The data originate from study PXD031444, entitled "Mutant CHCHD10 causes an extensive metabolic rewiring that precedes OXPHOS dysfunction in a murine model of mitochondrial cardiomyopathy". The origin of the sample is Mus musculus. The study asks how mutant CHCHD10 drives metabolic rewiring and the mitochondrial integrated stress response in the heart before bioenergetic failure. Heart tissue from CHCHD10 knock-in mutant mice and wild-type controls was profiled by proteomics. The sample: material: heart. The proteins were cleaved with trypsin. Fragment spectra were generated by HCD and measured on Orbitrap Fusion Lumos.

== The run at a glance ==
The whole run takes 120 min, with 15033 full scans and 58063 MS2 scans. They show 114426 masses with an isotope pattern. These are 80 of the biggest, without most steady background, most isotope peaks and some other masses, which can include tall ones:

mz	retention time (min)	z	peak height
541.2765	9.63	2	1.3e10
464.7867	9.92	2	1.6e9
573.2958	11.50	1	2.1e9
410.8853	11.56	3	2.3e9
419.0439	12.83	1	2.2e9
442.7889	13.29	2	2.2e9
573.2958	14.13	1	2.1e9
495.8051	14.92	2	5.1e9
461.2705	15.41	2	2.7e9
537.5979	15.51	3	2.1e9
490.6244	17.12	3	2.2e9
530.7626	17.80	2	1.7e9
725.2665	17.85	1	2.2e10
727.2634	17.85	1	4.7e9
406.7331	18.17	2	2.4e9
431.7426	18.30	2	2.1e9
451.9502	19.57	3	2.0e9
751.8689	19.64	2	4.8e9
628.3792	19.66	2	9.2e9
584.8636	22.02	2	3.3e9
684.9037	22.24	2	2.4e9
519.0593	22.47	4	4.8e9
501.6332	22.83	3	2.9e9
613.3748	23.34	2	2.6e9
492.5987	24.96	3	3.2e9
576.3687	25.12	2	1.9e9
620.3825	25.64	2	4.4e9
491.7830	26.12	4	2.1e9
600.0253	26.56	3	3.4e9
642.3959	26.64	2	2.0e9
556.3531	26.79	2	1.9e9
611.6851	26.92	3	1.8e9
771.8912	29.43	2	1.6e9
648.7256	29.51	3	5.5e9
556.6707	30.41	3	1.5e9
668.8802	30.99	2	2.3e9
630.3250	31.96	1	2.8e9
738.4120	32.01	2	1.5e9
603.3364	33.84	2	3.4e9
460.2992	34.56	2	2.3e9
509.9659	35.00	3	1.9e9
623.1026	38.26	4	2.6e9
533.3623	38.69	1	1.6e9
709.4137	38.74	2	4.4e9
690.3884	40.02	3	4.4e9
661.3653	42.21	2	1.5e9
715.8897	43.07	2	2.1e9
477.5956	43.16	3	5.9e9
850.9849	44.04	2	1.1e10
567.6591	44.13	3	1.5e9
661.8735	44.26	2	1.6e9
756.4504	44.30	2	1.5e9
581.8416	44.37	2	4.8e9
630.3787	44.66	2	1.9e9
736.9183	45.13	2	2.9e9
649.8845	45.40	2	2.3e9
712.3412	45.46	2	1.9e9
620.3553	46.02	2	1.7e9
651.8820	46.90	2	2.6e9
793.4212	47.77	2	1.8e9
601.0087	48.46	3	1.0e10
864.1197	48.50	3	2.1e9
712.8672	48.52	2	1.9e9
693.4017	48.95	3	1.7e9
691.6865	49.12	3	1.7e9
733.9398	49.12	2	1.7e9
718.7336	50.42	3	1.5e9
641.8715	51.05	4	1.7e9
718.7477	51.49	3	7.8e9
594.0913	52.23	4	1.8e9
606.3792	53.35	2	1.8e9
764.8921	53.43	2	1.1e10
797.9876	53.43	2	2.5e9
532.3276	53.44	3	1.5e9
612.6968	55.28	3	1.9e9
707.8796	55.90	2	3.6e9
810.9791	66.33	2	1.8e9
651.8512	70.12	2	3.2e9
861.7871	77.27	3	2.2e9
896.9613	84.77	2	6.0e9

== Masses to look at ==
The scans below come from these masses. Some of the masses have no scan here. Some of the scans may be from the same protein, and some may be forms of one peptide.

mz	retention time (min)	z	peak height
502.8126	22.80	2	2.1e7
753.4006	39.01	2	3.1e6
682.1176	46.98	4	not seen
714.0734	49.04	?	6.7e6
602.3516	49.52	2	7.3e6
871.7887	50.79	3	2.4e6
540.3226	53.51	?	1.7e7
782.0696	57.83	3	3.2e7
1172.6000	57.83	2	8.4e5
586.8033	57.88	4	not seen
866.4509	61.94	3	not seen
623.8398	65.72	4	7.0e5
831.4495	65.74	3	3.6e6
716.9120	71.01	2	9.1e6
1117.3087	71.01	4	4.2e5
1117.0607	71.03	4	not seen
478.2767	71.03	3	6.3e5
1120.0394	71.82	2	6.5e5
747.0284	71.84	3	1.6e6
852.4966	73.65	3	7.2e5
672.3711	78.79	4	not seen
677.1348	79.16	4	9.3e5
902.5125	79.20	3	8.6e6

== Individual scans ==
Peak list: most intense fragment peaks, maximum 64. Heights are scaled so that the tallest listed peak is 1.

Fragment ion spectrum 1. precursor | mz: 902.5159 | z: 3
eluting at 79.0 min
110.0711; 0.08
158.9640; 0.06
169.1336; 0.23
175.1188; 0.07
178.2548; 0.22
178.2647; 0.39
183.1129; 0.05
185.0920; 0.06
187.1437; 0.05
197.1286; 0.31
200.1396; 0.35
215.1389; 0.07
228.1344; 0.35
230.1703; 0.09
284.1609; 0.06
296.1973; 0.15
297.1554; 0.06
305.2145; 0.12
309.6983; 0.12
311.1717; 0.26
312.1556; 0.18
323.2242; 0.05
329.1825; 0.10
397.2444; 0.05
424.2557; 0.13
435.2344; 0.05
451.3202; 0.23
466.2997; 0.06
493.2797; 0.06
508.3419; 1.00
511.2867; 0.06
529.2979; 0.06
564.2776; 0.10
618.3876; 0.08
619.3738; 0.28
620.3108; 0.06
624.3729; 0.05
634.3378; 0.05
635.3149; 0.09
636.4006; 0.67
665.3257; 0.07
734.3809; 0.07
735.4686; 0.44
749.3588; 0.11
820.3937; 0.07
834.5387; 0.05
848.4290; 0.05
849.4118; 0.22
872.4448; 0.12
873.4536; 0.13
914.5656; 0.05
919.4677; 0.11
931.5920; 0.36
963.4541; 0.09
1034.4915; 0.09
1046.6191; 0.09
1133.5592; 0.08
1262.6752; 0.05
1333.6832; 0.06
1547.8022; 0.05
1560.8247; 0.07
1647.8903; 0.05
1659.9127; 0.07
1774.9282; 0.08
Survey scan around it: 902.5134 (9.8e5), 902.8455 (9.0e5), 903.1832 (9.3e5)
Candidate: NITLSLVANPSHLEAVDPVVQGK(+304.21) - 0.99
Peak assignments:
ion	m/z
H immonium	110.0711
int. PV-CO	169.1336
int. PS	185.0920
int. IT-CO	187.1437
int. PV	197.1286
a2	200.1396
int. IT	215.1389
b2	228.1344
int. PVV	296.1973
whole tag	305.2145
b3-H2O	311.1717
b3-NH3	312.1556
b3	329.1825
b4-H2O	424.2557
int. PSHL	435.2344
y1	451.3202
y6^2	466.2997
y2	508.3419
b5-H2O	511.2867
b5	529.2979
int. PSHLE	564.2776
y3-H2O	618.3876
y3-NH3	619.3738
b6-H2O	624.3729
int. PSHLEA	635.3149
y3	636.4006
y4	735.4686
y5	834.5387
y6-NH3	914.5656
y6	931.5920
y7	1046.6191
b16	1659.9127
b17	1774.9282

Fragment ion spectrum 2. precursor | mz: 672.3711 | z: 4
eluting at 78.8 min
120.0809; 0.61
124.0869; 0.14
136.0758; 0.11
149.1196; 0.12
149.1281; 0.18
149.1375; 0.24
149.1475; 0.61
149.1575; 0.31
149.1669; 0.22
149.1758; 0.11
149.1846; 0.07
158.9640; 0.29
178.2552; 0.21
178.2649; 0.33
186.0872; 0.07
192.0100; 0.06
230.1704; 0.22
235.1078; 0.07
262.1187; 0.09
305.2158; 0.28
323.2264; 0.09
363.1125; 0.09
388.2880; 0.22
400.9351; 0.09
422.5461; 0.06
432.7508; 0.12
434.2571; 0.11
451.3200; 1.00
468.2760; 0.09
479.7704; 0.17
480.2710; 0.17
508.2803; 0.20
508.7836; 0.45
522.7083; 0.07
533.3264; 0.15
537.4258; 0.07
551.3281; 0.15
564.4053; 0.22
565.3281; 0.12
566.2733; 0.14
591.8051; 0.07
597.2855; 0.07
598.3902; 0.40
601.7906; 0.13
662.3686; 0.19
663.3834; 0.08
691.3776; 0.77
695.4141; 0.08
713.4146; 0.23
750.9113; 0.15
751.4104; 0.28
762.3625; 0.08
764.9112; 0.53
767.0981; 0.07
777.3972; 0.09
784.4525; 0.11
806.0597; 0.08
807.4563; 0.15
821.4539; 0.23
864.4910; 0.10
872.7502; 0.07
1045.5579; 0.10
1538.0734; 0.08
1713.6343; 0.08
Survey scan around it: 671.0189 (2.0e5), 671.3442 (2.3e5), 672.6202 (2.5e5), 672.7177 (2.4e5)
Candidate: (+304.21)-EVEDGDK(+304.21)FIFNADFK(+304.21) - 0.99
Peak assignments:
ion	m/z
F immonium	120.0809
whole tag	305.2158
b1	434.2571
y1	451.3200
b2	533.3264
y2	598.3902
b3	662.3686
b7^2	691.3776
y3	713.4146
b8^2	764.9112
b4	777.3972
y4	784.4525
b9^2	821.4539
y6	1045.5579

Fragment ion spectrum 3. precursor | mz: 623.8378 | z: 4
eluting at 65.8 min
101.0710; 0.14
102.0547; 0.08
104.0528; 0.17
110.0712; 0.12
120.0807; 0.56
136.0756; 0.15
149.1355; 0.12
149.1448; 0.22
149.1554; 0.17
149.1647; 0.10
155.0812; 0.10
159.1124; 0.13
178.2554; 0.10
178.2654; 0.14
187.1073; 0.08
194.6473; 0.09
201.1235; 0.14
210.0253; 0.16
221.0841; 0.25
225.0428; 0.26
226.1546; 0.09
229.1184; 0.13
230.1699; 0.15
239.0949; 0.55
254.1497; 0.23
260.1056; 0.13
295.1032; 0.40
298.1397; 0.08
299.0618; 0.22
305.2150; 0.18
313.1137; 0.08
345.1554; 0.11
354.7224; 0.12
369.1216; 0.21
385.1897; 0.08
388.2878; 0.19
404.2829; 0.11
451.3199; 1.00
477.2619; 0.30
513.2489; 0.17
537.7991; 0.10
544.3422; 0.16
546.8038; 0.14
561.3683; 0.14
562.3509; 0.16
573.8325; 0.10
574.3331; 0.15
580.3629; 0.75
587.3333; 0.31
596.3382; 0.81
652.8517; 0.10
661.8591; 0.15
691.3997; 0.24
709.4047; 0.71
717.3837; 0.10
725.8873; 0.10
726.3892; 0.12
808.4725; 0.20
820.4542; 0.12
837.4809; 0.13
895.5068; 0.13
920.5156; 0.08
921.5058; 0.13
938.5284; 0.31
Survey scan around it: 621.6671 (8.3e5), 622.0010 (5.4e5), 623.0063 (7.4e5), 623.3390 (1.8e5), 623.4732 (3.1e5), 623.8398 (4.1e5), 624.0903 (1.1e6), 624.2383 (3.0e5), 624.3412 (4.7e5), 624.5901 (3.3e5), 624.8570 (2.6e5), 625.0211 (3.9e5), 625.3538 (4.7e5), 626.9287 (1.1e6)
Candidate: QK(+304.21)FETPGVMQFSVEEK(+304.21) - 0.99
Peak assignments:
ion	m/z
a1	101.0710
E immonium	102.0547
M immonium	104.0528
F immonium	120.0807
int. PG	155.0812
int. SV-CO	159.1124
int. SV	187.1073
int. VE-CO	201.1235
int. VE	229.1184
int. PGV	254.1497
int. MQ	260.1056
whole tag	305.2150
b3^2	354.7224
int. PGVM	385.1897
y1	451.3199
int. PGVMQ	513.2489
b7-H2O^2	537.7991
b2-NH3	544.3422
b7^2	546.8038
b2	561.3683
y2-H2O	562.3509
y2	580.3629
b8-H2O^2	587.3333
b8^2	596.3382
b9-H2O^2	652.8517
b9^2	661.8591
y3-H2O	691.3997
y3	709.4047
b10^2	725.8873
b10^2 isotope	726.3892
y4	808.4725
b4-NH3	820.4542
b4	837.4809
y5	895.5068
b5-H2O	920.5156
b5-NH3	921.5058
b5	938.5284

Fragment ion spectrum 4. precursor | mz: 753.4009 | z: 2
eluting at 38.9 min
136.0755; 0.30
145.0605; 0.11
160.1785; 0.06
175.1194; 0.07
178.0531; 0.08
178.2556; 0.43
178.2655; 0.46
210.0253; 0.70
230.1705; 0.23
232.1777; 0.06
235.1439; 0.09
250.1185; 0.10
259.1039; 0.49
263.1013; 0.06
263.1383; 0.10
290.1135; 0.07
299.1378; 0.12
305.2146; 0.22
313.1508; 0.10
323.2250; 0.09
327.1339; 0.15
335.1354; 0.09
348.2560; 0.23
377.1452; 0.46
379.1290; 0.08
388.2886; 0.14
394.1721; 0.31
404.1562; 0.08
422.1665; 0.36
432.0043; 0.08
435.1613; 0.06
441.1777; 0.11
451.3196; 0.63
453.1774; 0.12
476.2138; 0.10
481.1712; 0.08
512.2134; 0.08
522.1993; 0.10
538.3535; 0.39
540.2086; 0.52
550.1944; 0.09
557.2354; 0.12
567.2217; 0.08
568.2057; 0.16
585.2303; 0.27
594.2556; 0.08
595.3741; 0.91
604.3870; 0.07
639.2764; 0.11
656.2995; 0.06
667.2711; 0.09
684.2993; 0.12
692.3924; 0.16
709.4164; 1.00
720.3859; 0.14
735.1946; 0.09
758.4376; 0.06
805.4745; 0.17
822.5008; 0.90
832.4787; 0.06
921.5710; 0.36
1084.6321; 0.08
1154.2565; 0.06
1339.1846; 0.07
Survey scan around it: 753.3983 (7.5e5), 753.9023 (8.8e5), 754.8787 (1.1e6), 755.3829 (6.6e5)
Candidate: SGNYYVLNGSK(+304.21) - 0.99
Peak assignments:
ion	m/z
Y immonium	136.0755
b2	145.0605
int. YV-CO	235.1439
b3	259.1039
int. YV	263.1383
int. YY-CO	299.1378
whole tag	305.2146
int. YY	327.1339
int. GNY	335.1354
a4	394.1721
b4-H2O	404.1562
b4	422.1665
int. NYY	441.1777
y1	451.3196
y2	538.3535
a5	557.2354
b5-H2O	567.2217
b5-NH3	568.2057
b5	585.2303
y3	595.3741
a6	656.2995
b6-NH3	667.2711
b6	684.2993
y4-NH3	692.3924
y4	709.4164
y5-NH3	805.4745
y5	822.5008
y6	921.5710
y7	1084.6321

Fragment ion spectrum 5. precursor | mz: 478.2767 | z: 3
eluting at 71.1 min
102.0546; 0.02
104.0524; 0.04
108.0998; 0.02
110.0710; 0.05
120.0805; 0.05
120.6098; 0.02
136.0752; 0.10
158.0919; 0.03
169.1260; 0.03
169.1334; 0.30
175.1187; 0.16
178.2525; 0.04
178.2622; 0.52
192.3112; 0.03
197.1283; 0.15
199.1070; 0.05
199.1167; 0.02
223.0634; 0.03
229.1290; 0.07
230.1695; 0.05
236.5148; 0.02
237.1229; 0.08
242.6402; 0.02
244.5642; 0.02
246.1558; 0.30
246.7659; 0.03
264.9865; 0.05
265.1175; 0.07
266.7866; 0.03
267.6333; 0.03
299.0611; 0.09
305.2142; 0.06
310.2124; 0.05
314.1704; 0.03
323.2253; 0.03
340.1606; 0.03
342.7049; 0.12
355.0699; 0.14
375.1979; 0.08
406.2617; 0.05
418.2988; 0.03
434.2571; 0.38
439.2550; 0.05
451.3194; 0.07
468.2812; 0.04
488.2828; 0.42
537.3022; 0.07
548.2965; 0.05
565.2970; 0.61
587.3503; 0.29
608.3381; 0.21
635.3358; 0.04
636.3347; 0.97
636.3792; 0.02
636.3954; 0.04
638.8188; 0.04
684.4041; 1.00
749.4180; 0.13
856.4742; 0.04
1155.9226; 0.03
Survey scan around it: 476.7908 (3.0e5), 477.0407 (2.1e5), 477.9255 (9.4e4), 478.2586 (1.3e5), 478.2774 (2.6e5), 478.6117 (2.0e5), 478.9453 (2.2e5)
Candidate: (+304.21)-EMAIPVLEAR - 0.99
Peak assignments:
ion	m/z
E immonium	102.0546
M immonium	104.0524
y1-NH3	158.0919
int. PV-CO	169.1334
y1	175.1187
int. PV	197.1283
y2-NH3	229.1290
y2	246.1558
whole tag	305.2142
int. IPV	310.2124
int. LEA	314.1704
y6^2	342.7049
y3	375.1979
a1	406.2617
b1	434.2571
int. PVLE	439.2550
y4	488.2828
a2	537.3022
b2	565.2970
y5	587.3503
a3	608.3381
b3	636.3347
y6	684.4041
b4	749.4180

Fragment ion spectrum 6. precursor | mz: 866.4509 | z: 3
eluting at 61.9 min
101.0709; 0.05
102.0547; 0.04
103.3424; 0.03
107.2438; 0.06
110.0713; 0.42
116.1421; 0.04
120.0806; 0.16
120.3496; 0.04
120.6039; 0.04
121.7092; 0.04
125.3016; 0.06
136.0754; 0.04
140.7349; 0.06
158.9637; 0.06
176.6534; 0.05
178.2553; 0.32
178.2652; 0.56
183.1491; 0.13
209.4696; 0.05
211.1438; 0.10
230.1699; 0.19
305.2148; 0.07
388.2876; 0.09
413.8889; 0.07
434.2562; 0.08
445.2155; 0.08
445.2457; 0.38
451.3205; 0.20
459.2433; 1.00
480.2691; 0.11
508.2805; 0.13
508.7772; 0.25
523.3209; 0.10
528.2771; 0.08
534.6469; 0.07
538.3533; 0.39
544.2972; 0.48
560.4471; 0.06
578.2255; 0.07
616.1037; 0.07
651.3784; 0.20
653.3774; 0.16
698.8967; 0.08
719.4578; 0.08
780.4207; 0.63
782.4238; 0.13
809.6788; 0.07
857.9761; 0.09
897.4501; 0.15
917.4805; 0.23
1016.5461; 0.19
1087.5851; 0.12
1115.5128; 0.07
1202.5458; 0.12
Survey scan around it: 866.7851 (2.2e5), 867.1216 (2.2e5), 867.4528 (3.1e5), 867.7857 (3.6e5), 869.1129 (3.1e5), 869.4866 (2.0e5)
Candidate: (+304.21)-FAQEHVAPLVSSMDENSK(+304.21) - 0.90
Peak assignments:
ion	m/z
Q immonium	101.0709
E immonium	102.0547
H immonium	110.0713
F immonium	120.0806
int. PL-CO	183.1491
int. PL	211.1438
whole tag	305.2148
y1	451.3205
b5^2	459.2433
b6^2	508.7772
b2	523.3209
y2	538.3533
b7^2	544.2972
b3	651.3784
b10^2	698.8967
b4	780.4207
b5	917.4805
b6	1016.5461
b7	1087.5851

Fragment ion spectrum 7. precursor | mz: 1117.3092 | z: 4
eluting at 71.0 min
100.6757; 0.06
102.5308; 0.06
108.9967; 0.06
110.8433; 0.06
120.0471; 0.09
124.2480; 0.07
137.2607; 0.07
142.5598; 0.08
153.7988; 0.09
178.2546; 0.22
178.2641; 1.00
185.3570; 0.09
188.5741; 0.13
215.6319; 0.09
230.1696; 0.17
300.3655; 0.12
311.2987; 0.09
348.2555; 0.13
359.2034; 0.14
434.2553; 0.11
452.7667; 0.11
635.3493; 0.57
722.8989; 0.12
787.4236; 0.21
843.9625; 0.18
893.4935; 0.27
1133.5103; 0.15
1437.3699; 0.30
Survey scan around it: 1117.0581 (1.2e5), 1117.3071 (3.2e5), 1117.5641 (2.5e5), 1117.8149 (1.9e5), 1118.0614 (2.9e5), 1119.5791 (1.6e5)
Candidate: (+304.21)-EAEK(+304.21)YSGAELVWC(+57.02)QEEHK(+304.21)NMGYYDYISPR as its M+1 isotope - 0.85
Peak assignments:
ion	m/z
y3	359.2034
b1	434.2553
y5	635.3493
b8^2	722.8989
b9^2	787.4236
b10^2	843.9625
b11^2	893.4935

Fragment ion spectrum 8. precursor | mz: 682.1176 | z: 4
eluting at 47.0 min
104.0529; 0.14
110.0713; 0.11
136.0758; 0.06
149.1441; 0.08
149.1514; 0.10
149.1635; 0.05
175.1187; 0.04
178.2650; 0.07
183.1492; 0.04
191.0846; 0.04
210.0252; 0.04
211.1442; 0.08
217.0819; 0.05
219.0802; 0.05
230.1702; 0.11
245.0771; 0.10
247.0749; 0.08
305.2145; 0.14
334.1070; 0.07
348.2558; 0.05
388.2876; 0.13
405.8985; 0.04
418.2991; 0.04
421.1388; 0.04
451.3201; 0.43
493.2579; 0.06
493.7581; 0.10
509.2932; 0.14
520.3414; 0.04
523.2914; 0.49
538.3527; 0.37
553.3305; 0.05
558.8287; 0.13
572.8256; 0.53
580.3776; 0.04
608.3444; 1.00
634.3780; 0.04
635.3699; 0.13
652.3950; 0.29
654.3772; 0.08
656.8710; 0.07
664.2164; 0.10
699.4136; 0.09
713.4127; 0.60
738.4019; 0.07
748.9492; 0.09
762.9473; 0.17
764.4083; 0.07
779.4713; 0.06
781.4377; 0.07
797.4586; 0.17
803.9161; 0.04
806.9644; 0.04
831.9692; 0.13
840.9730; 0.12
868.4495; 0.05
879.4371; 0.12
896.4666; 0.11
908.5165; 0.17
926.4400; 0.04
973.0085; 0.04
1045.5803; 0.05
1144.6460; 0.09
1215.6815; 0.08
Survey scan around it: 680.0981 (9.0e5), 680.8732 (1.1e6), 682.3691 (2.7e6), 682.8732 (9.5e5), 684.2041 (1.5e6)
Compared with scan 6, the neutral mass is about 128.11 Da heavier. Shared peaks include scan 6's y1 and y2. Shifted by that mass, divided by the ion's charge: that scan's b3 to 779.4713 (b4 here), b4 to 908.5165 (b5 here), b5 to 1045.5803 (b6 here), b5^2 to 523.2914 (b6^2 here), b6 to 1144.6460 (b7 here).
Candidate: (+304.21)-KFAQEHVAPLVSSMDENSK(+304.21) - 0.85 / K(+304.21)FAQEHVAPLVSSMDENSK(+304.21) - 0.10
Same sequence; the site is what is uncertain.
Peak assignments (top candidate):
ion	m/z
M immonium	104.0529
H immonium	110.0713
int. PL-CO	183.1492
int. SM-CO	191.0846
int. PL	211.1442
int. DE-CO	217.0819
int. SM	219.0802
int. DE	245.0771
int. MD	247.0749
whole tag	305.2145
int. SMD	334.1070
b8^3	405.8985
int. SSMD	421.1388
y1	451.3201
y2-H2O	520.3414
b6^2	523.2914
y2	538.3527
b7^2	572.8256
b2	580.3776
b8^2	608.3444
y3-NH3	635.3699
y3	652.3950
b9^2	656.8710
b10^2	713.4127
b11^2	762.9473
y4-NH3	764.4083
b4	779.4713
y4	781.4377
b12-H2O^2	797.4586
b13-H2O^2	840.9730
y5-NH3	879.4371
y5	896.4666
b5	908.5165
b15^2	973.0085
b6	1045.5803
b7	1144.6460
b8	1215.6815

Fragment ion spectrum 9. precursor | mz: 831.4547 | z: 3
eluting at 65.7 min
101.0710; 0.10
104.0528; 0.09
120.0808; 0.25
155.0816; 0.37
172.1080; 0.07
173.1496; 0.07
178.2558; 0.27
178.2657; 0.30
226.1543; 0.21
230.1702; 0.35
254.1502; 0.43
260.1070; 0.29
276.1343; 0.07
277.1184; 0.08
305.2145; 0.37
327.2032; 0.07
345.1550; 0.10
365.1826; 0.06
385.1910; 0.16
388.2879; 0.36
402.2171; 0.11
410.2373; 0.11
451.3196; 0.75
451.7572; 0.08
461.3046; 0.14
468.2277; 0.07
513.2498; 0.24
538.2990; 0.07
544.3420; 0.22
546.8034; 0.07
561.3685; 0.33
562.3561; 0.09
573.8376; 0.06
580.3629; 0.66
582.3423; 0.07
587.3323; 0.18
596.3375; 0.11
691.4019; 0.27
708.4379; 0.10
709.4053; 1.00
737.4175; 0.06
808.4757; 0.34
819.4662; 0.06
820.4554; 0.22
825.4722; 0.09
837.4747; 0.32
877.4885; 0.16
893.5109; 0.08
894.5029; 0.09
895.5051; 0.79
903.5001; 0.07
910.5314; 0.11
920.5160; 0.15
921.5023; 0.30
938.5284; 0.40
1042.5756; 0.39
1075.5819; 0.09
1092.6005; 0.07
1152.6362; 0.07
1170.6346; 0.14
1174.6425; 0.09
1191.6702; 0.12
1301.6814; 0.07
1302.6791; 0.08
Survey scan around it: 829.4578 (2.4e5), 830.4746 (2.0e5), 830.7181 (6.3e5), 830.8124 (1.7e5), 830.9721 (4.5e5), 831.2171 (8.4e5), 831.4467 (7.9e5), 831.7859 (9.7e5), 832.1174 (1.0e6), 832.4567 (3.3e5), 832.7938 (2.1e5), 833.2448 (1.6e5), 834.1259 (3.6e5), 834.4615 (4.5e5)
The same neutral mass as scan 3, at another charge and at about the same time. The peaks in common include scan 3's b5, b7^2, b8^2, y1, y2, y3, y4 and y5.
Candidate: QK(+304.21)FETPGVMQFSVEEK(+304.21) - 0.99
Peak assignments:
ion	m/z
a1	101.0710
M immonium	104.0528
F immonium	120.0808
int. PG	155.0816
int. PGV	254.1502
int. MQ	260.1070
int. QF	276.1343
int. FE	277.1184
whole tag	305.2145
int. PGVM	385.1910
b4-H2O^2	410.2373
y1	451.3196
int. PGVMQ	513.2498
b2-NH3	544.3420
b7^2	546.8034
b2	561.3685
y2-H2O	562.3561
y2	580.3629
b8-H2O^2	587.3323
b8^2	596.3375
b3	708.4379
y3	709.4053
y4	808.4757
b4-H2O	819.4662
b4-NH3	820.4554
b4	837.4747
y5-H2O	877.4885
y5	895.5051
a5	910.5314
b5-H2O	920.5160
b5-NH3	921.5023
b5	938.5284
y6	1042.5756
b7-NH3	1075.5819
b7	1092.6005
y7	1170.6346
b8-NH3	1174.6425
b8	1191.6702
y8	1301.6814
y8 isotope	1302.6791

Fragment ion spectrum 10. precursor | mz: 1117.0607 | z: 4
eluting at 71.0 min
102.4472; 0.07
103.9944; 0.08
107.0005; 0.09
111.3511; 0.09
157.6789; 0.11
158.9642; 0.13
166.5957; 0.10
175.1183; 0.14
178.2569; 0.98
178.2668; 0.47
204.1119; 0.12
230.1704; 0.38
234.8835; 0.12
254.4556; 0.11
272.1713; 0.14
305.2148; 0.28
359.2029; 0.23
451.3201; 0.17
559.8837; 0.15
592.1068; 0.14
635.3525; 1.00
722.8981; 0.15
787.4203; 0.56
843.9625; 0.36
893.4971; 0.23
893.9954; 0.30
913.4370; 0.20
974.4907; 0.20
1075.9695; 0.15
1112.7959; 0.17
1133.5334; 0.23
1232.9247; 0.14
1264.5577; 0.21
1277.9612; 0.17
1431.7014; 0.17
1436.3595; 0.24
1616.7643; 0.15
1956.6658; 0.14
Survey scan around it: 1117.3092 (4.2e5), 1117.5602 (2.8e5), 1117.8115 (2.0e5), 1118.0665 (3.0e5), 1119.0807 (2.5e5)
Candidate: (+304.21)-EAEK(+304.21)YSGAELVWC(+57.02)QEEHK(+304.21)NMGYYDYISPR - 0.90
Peak assignments:
ion	m/z
y1	175.1183
y2	272.1713
whole tag	305.2148
y3	359.2029
y5	635.3525
b8^2	722.8981
b9^2	787.4203
b10^2	843.9625
b11^2	893.4971
b11^2 isotope	893.9954
y7	913.4370
y13^2	974.4907
precursor-NH3^4	1112.7959
y9	1133.5334
y10	1264.5577
y26^3	1277.9612

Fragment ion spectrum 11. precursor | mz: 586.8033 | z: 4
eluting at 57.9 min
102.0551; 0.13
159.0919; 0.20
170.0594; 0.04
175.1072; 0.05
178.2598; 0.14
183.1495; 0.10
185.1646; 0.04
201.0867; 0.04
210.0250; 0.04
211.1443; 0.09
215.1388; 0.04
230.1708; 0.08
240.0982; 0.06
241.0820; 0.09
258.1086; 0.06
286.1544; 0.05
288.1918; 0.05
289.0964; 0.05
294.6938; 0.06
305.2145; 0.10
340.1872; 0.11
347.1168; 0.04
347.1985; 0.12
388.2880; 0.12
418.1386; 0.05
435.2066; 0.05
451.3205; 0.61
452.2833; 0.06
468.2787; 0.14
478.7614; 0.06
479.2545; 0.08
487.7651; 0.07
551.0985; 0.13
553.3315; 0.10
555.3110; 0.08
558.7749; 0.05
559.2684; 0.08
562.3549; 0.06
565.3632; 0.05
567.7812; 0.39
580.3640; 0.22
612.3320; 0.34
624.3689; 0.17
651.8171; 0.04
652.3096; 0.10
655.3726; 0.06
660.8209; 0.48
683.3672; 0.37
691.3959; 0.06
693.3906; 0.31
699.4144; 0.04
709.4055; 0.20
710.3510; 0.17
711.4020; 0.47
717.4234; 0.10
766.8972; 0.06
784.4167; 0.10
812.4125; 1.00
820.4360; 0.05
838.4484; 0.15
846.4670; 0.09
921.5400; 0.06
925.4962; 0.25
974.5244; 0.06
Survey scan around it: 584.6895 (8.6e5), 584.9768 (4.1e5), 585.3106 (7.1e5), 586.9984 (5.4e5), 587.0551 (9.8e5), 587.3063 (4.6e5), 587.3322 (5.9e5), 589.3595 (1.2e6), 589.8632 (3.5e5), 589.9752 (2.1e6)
Candidate: (+304.21)-YSGAELVWC(+57.02)QEEHK(+304.21) - 0.99
Peak assignments:
ion	m/z
E immonium	102.0551
W immonium	159.0919
int. AE	201.0867
int. QE-H2O	240.0982
int. QE	258.1086
int. VW	286.1544
int. C(+57.02)Q	289.0964
y2^2	294.6938
whole tag	305.2145
int. WC(+57.02)	347.1168
int. C(+57.02)QE	418.1386
y1	451.3205
b1	468.2787
y5-H2O^2	478.7614
y5-NH3^2	479.2545
y5^2	487.7651
b2	555.3110
y6-H2O^2	558.7749
y6-NH3^2	559.2684
y6^2	567.7812
b3	612.3320
y7-H2O^2	651.8171
y7-NH3^2	652.3096
a4	655.3726
y7^2	660.8209
b4	683.3672
y3-H2O	699.4144
y8^2	710.3510
y3	717.4234
y9^2	766.8972
a5	784.4167
b5	812.4125
y4	846.4670
b6	925.4962
y5	974.5244

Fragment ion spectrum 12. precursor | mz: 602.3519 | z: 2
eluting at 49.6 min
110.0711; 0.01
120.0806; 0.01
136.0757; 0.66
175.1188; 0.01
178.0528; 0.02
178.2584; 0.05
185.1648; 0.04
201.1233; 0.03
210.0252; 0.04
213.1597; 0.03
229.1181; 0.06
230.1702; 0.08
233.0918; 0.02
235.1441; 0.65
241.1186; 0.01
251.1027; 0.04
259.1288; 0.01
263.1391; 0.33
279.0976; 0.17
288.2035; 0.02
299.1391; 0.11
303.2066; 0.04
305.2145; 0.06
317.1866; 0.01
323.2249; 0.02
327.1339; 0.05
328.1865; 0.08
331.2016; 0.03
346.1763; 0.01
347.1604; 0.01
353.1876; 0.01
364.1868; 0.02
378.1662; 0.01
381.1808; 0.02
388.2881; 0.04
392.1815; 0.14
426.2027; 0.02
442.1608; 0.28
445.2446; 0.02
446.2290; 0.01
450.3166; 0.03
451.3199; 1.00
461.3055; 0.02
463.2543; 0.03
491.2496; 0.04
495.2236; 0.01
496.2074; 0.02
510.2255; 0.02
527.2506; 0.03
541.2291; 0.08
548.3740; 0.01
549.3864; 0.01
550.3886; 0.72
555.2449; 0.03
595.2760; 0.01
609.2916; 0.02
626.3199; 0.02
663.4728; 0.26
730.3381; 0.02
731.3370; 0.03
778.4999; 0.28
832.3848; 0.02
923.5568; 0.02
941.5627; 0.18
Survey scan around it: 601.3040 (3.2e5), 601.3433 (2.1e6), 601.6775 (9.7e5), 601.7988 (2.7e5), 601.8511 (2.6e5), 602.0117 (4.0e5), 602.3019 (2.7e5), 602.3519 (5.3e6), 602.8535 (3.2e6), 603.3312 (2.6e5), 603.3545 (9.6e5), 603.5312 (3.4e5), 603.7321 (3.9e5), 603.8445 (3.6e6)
Candidate: VYYDLVK(+304.21) - 0.95
Peak assignments:
ion	m/z
Y immonium	136.0757
int. LV-CO	185.1648
int. DL-CO	201.1233
int. LV	213.1597
int. DL	229.1181
a2	235.1441
int. YD-CO	251.1027
b2	263.1391
int. YD	279.0976
int. YY-CO	299.1391
whole tag	305.2145
int. YY	327.1339
int. DLV	328.1865
int. YDL	392.1815
b3	426.2027
int. YYD	442.1608
y1	451.3199
int. YDLV	491.2496
b4	541.2291
y2	550.3886
int. YYDL	555.2449
y3	663.4728
y4	778.4999
y5-H2O	923.5568
y5	941.5627

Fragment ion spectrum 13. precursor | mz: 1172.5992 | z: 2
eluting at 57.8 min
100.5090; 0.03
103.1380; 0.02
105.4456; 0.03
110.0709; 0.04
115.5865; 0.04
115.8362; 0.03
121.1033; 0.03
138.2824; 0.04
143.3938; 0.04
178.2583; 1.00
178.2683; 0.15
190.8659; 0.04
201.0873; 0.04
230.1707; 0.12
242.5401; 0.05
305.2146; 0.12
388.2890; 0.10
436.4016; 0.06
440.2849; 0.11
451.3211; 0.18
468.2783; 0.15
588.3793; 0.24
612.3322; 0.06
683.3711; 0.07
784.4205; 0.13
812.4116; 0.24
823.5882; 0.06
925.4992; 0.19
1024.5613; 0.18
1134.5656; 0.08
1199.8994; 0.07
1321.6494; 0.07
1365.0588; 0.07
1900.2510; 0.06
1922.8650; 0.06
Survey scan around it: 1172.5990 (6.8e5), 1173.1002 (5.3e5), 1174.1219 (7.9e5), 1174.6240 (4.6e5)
The same neutral mass as scan 11, in a different charge state and at about the same time. The peaks in common include that scan's b1, b3, b4, b5, b6 and y1.
Candidate: (+304.21)-YSGAELVWC(+57.02)QEEHK(+304.21) - 0.99
Peak assignments:
ion	m/z
H immonium	110.0709
whole tag	305.2146
a1	440.2849
y1	451.3211
b1	468.2783
y2	588.3793
b3	612.3322
b4	683.3711
a5	784.4205
b5	812.4116
b6	925.4992
b7	1024.5613
y6	1134.5656

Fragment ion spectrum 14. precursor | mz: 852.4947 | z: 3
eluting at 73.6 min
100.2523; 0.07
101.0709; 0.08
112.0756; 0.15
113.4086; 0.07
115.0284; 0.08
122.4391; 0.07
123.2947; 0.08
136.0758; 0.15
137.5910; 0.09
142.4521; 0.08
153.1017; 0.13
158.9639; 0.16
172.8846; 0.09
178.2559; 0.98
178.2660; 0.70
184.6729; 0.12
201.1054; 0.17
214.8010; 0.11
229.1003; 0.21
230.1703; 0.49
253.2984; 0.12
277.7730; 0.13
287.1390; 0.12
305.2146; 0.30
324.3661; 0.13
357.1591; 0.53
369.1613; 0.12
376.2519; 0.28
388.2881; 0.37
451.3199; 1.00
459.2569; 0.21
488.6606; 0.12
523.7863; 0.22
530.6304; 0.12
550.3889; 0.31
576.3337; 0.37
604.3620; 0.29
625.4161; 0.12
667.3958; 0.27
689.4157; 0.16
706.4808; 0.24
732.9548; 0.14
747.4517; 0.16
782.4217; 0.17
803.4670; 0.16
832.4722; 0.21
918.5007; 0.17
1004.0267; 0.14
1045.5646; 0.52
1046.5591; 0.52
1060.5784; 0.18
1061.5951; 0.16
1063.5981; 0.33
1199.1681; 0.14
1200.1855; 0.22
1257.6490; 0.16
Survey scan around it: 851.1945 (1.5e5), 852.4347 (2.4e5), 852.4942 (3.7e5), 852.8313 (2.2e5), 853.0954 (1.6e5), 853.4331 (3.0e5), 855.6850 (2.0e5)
Candidate: (+304.21)-ALDIDLDK(+304.21)PLADSEK(+304.21) - 0.80
Peak assignments:
ion	m/z
whole tag	305.2146
b1	376.2519
y1	451.3199
y7-NH3^2	523.7863
b3	604.3620
y3	667.3958
y4	782.4217
b5	832.4722
b7	1060.5784
y7	1063.5981

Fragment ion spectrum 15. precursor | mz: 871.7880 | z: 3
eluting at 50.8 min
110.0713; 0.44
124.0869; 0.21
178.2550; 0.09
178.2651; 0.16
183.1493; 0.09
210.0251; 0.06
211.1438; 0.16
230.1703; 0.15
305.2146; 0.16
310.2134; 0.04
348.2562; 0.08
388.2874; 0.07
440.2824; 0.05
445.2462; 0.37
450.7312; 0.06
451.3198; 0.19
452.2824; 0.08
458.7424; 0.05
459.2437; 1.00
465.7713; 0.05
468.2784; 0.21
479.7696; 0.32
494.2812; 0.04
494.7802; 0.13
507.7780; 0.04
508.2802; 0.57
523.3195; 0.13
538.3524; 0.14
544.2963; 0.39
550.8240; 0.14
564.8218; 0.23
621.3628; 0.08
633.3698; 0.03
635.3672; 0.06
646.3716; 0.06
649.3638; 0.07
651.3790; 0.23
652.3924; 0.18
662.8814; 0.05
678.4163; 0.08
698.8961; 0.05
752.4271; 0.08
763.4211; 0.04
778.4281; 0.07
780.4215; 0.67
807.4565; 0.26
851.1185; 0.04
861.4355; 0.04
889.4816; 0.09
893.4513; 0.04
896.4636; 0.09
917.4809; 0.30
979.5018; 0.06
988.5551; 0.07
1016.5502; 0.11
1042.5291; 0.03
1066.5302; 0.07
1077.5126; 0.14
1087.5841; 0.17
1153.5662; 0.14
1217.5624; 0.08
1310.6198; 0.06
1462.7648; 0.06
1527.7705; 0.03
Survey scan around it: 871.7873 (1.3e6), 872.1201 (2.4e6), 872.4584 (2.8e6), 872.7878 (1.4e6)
Compared with scan 6, the neutral mass is about 16.01 Da heavier. Recurring here: scan 6's b5, b5^2, b6, b7, b7^2, b10^2, y1 and y2.
Candidate: (+304.21)-FAQEHVAPLVSSM(+15.99)DENSK(+304.21) - 0.99
Peak assignments:
ion	m/z
H immonium	110.0713
int. PL-CO	183.1493
int. PL	211.1438
whole tag	305.2146
int. PLV	310.2134
b5-NH3^2	450.7312
y1	451.3198
b1	452.2824
b5^2	459.2437
b2	523.3195
y2	538.3524
b7^2	544.2963
b3-H2O	633.3698
y3-NH3	635.3672
b9^2	649.3638
b3	651.3790
y3	652.3924
b10^2	698.8961
a4	752.4271
y4-H2O	763.4211
b4	780.4215
a5	889.4816
y5	896.4636
b5	917.4809
y6-CH4SO	979.5018
a6	988.5551
b6	1016.5502
y7-CH4SO	1066.5302
b7	1087.5841
y8-CH4SO	1153.5662
y8	1217.5624
y11-CH4SO	1462.7648

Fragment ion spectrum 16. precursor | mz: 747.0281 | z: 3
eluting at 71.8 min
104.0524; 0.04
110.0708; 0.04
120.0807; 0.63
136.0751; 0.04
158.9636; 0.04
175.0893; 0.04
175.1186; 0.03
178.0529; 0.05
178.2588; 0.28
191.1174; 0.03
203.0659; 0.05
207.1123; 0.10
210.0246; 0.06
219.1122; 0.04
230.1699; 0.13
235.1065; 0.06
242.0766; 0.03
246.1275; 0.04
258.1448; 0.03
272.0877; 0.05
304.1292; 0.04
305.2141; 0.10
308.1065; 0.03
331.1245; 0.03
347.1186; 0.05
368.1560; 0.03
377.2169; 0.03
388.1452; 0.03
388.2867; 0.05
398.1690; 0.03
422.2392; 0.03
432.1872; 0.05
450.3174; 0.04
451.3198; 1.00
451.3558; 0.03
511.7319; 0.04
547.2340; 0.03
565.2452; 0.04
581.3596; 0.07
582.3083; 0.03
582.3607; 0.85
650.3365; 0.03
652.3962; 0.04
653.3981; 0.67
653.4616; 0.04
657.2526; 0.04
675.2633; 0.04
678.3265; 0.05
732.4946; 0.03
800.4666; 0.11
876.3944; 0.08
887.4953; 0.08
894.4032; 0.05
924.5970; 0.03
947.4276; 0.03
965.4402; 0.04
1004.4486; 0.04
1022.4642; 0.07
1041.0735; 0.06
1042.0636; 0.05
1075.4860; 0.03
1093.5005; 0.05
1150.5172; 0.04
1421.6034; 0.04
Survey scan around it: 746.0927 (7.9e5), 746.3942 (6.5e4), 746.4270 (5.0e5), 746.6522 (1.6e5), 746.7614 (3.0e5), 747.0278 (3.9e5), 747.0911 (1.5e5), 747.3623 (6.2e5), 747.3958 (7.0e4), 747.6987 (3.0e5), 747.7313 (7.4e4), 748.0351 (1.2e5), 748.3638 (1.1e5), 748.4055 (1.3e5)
Candidate: LGSFC(+57.02)LSEAGAGSDSFAMK(+304.21) - 0.99
Peak assignments:
ion	m/z
M immonium	104.0524
F immonium	120.0807
int. FA-CO	191.1174
int. SD	203.0659
int. SF-CO	207.1123
int. FA	219.1122
int. SF	235.1065
b3	258.1448
whole tag	305.2141
int. FC(+57.02)	308.1065
int. AGSD	331.1245
int. GSDS	347.1186
y1	451.3198
b5-H2O	547.2340
b5	565.2452
y2	582.3607
a6	650.3365
y3	653.3981
b6	678.3265
y4	800.4666
b8-H2O	876.3944
y5	887.4953
b8	894.4032
b9-H2O	947.4276
b9	965.4402
b10-H2O	1004.4486
b10	1022.4642
b11-H2O	1075.4860
b11	1093.5005
b12	1150.5172
b15-H2O	1421.6034

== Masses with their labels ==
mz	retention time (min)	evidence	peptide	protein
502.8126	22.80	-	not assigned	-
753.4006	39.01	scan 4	SGNYYVLNGSK(+304.21)	Acadsb
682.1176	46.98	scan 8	(+304.21)-KFAQEHVAPLVSSMDENSK(+304.21) (site uncertain)	Acadsb
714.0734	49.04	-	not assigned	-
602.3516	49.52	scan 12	VYYDLVK(+304.21)	a variant or close relative of Ogdh
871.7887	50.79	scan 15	(+304.21)-FAQEHVAPLVSSM(+15.99)DENSK(+304.21)	Acadsb
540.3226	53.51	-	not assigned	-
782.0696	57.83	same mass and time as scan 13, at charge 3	(+304.21)-YSGAELVWC(+57.02)QEEHK(+304.21)	a variant or close relative of Ogdh
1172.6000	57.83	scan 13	(+304.21)-YSGAELVWC(+57.02)QEEHK(+304.21)	a variant or close relative of Ogdh
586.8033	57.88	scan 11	(+304.21)-YSGAELVWC(+57.02)QEEHK(+304.21)	a variant or close relative of Ogdh
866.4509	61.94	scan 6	(+304.21)-FAQEHVAPLVSSMDENSK(+304.21)	Acadsb
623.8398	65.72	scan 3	QK(+304.21)FETPGVMQFSVEEK(+304.21)	a variant or close relative of Ogdh
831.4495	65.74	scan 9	QK(+304.21)FETPGVMQFSVEEK(+304.21)	a variant or close relative of Ogdh
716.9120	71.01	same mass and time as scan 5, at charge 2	(+304.21)-EMAIPVLEAR	Aldh18a1
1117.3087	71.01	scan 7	(+304.21)-EAEK(+304.21)YSGAELVWC(+57.02)QEEHK(+304.21)NMGYYDYISPR as its M+1 isotope	a variant or close relative of Ogdh
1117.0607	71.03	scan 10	(+304.21)-EAEK(+304.21)YSGAELVWC(+57.02)QEEHK(+304.21)NMGYYDYISPR	a variant or close relative of Ogdh
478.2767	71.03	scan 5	(+304.21)-EMAIPVLEAR	Aldh18a1
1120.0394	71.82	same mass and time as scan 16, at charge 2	LGSFC(+57.02)LSEAGAGSDSFAMK(+304.21)	Acadsb
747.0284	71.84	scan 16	LGSFC(+57.02)LSEAGAGSDSFAMK(+304.21)	Acadsb
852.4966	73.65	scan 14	(+304.21)-ALDIDLDK(+304.21)PLADSEK(+304.21) (uncertain)	Ap3d1, if the peptide is right
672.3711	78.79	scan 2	(+304.21)-EVEDGDK(+304.21)FIFNADFK(+304.21)	Cul4a
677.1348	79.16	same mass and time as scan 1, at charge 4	NITLSLVANPSHLEAVDPVVQGK(+304.21)	a variant or close relative of Ogdh
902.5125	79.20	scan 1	NITLSLVANPSHLEAVDPVVQGK(+304.21)	a variant or close relative of Ogdh

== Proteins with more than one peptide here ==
- Scans 1, 3, 7, 9, 10, 11, 12 and 13: 5 peptides of 2-oxoglutarate dehydrogenase complex component E1 (Ogdh, Q60597) or of its close relatives.
- Scans 4, 6, 8, 15 and 16: 4 peptides of Short/branched chain specific acyl-CoA dehydrogenase, mitochondrial (Acadsb, Q9DBL1). These scans cover residues 70-88, 171-189 and 195-205 of its 432 residues.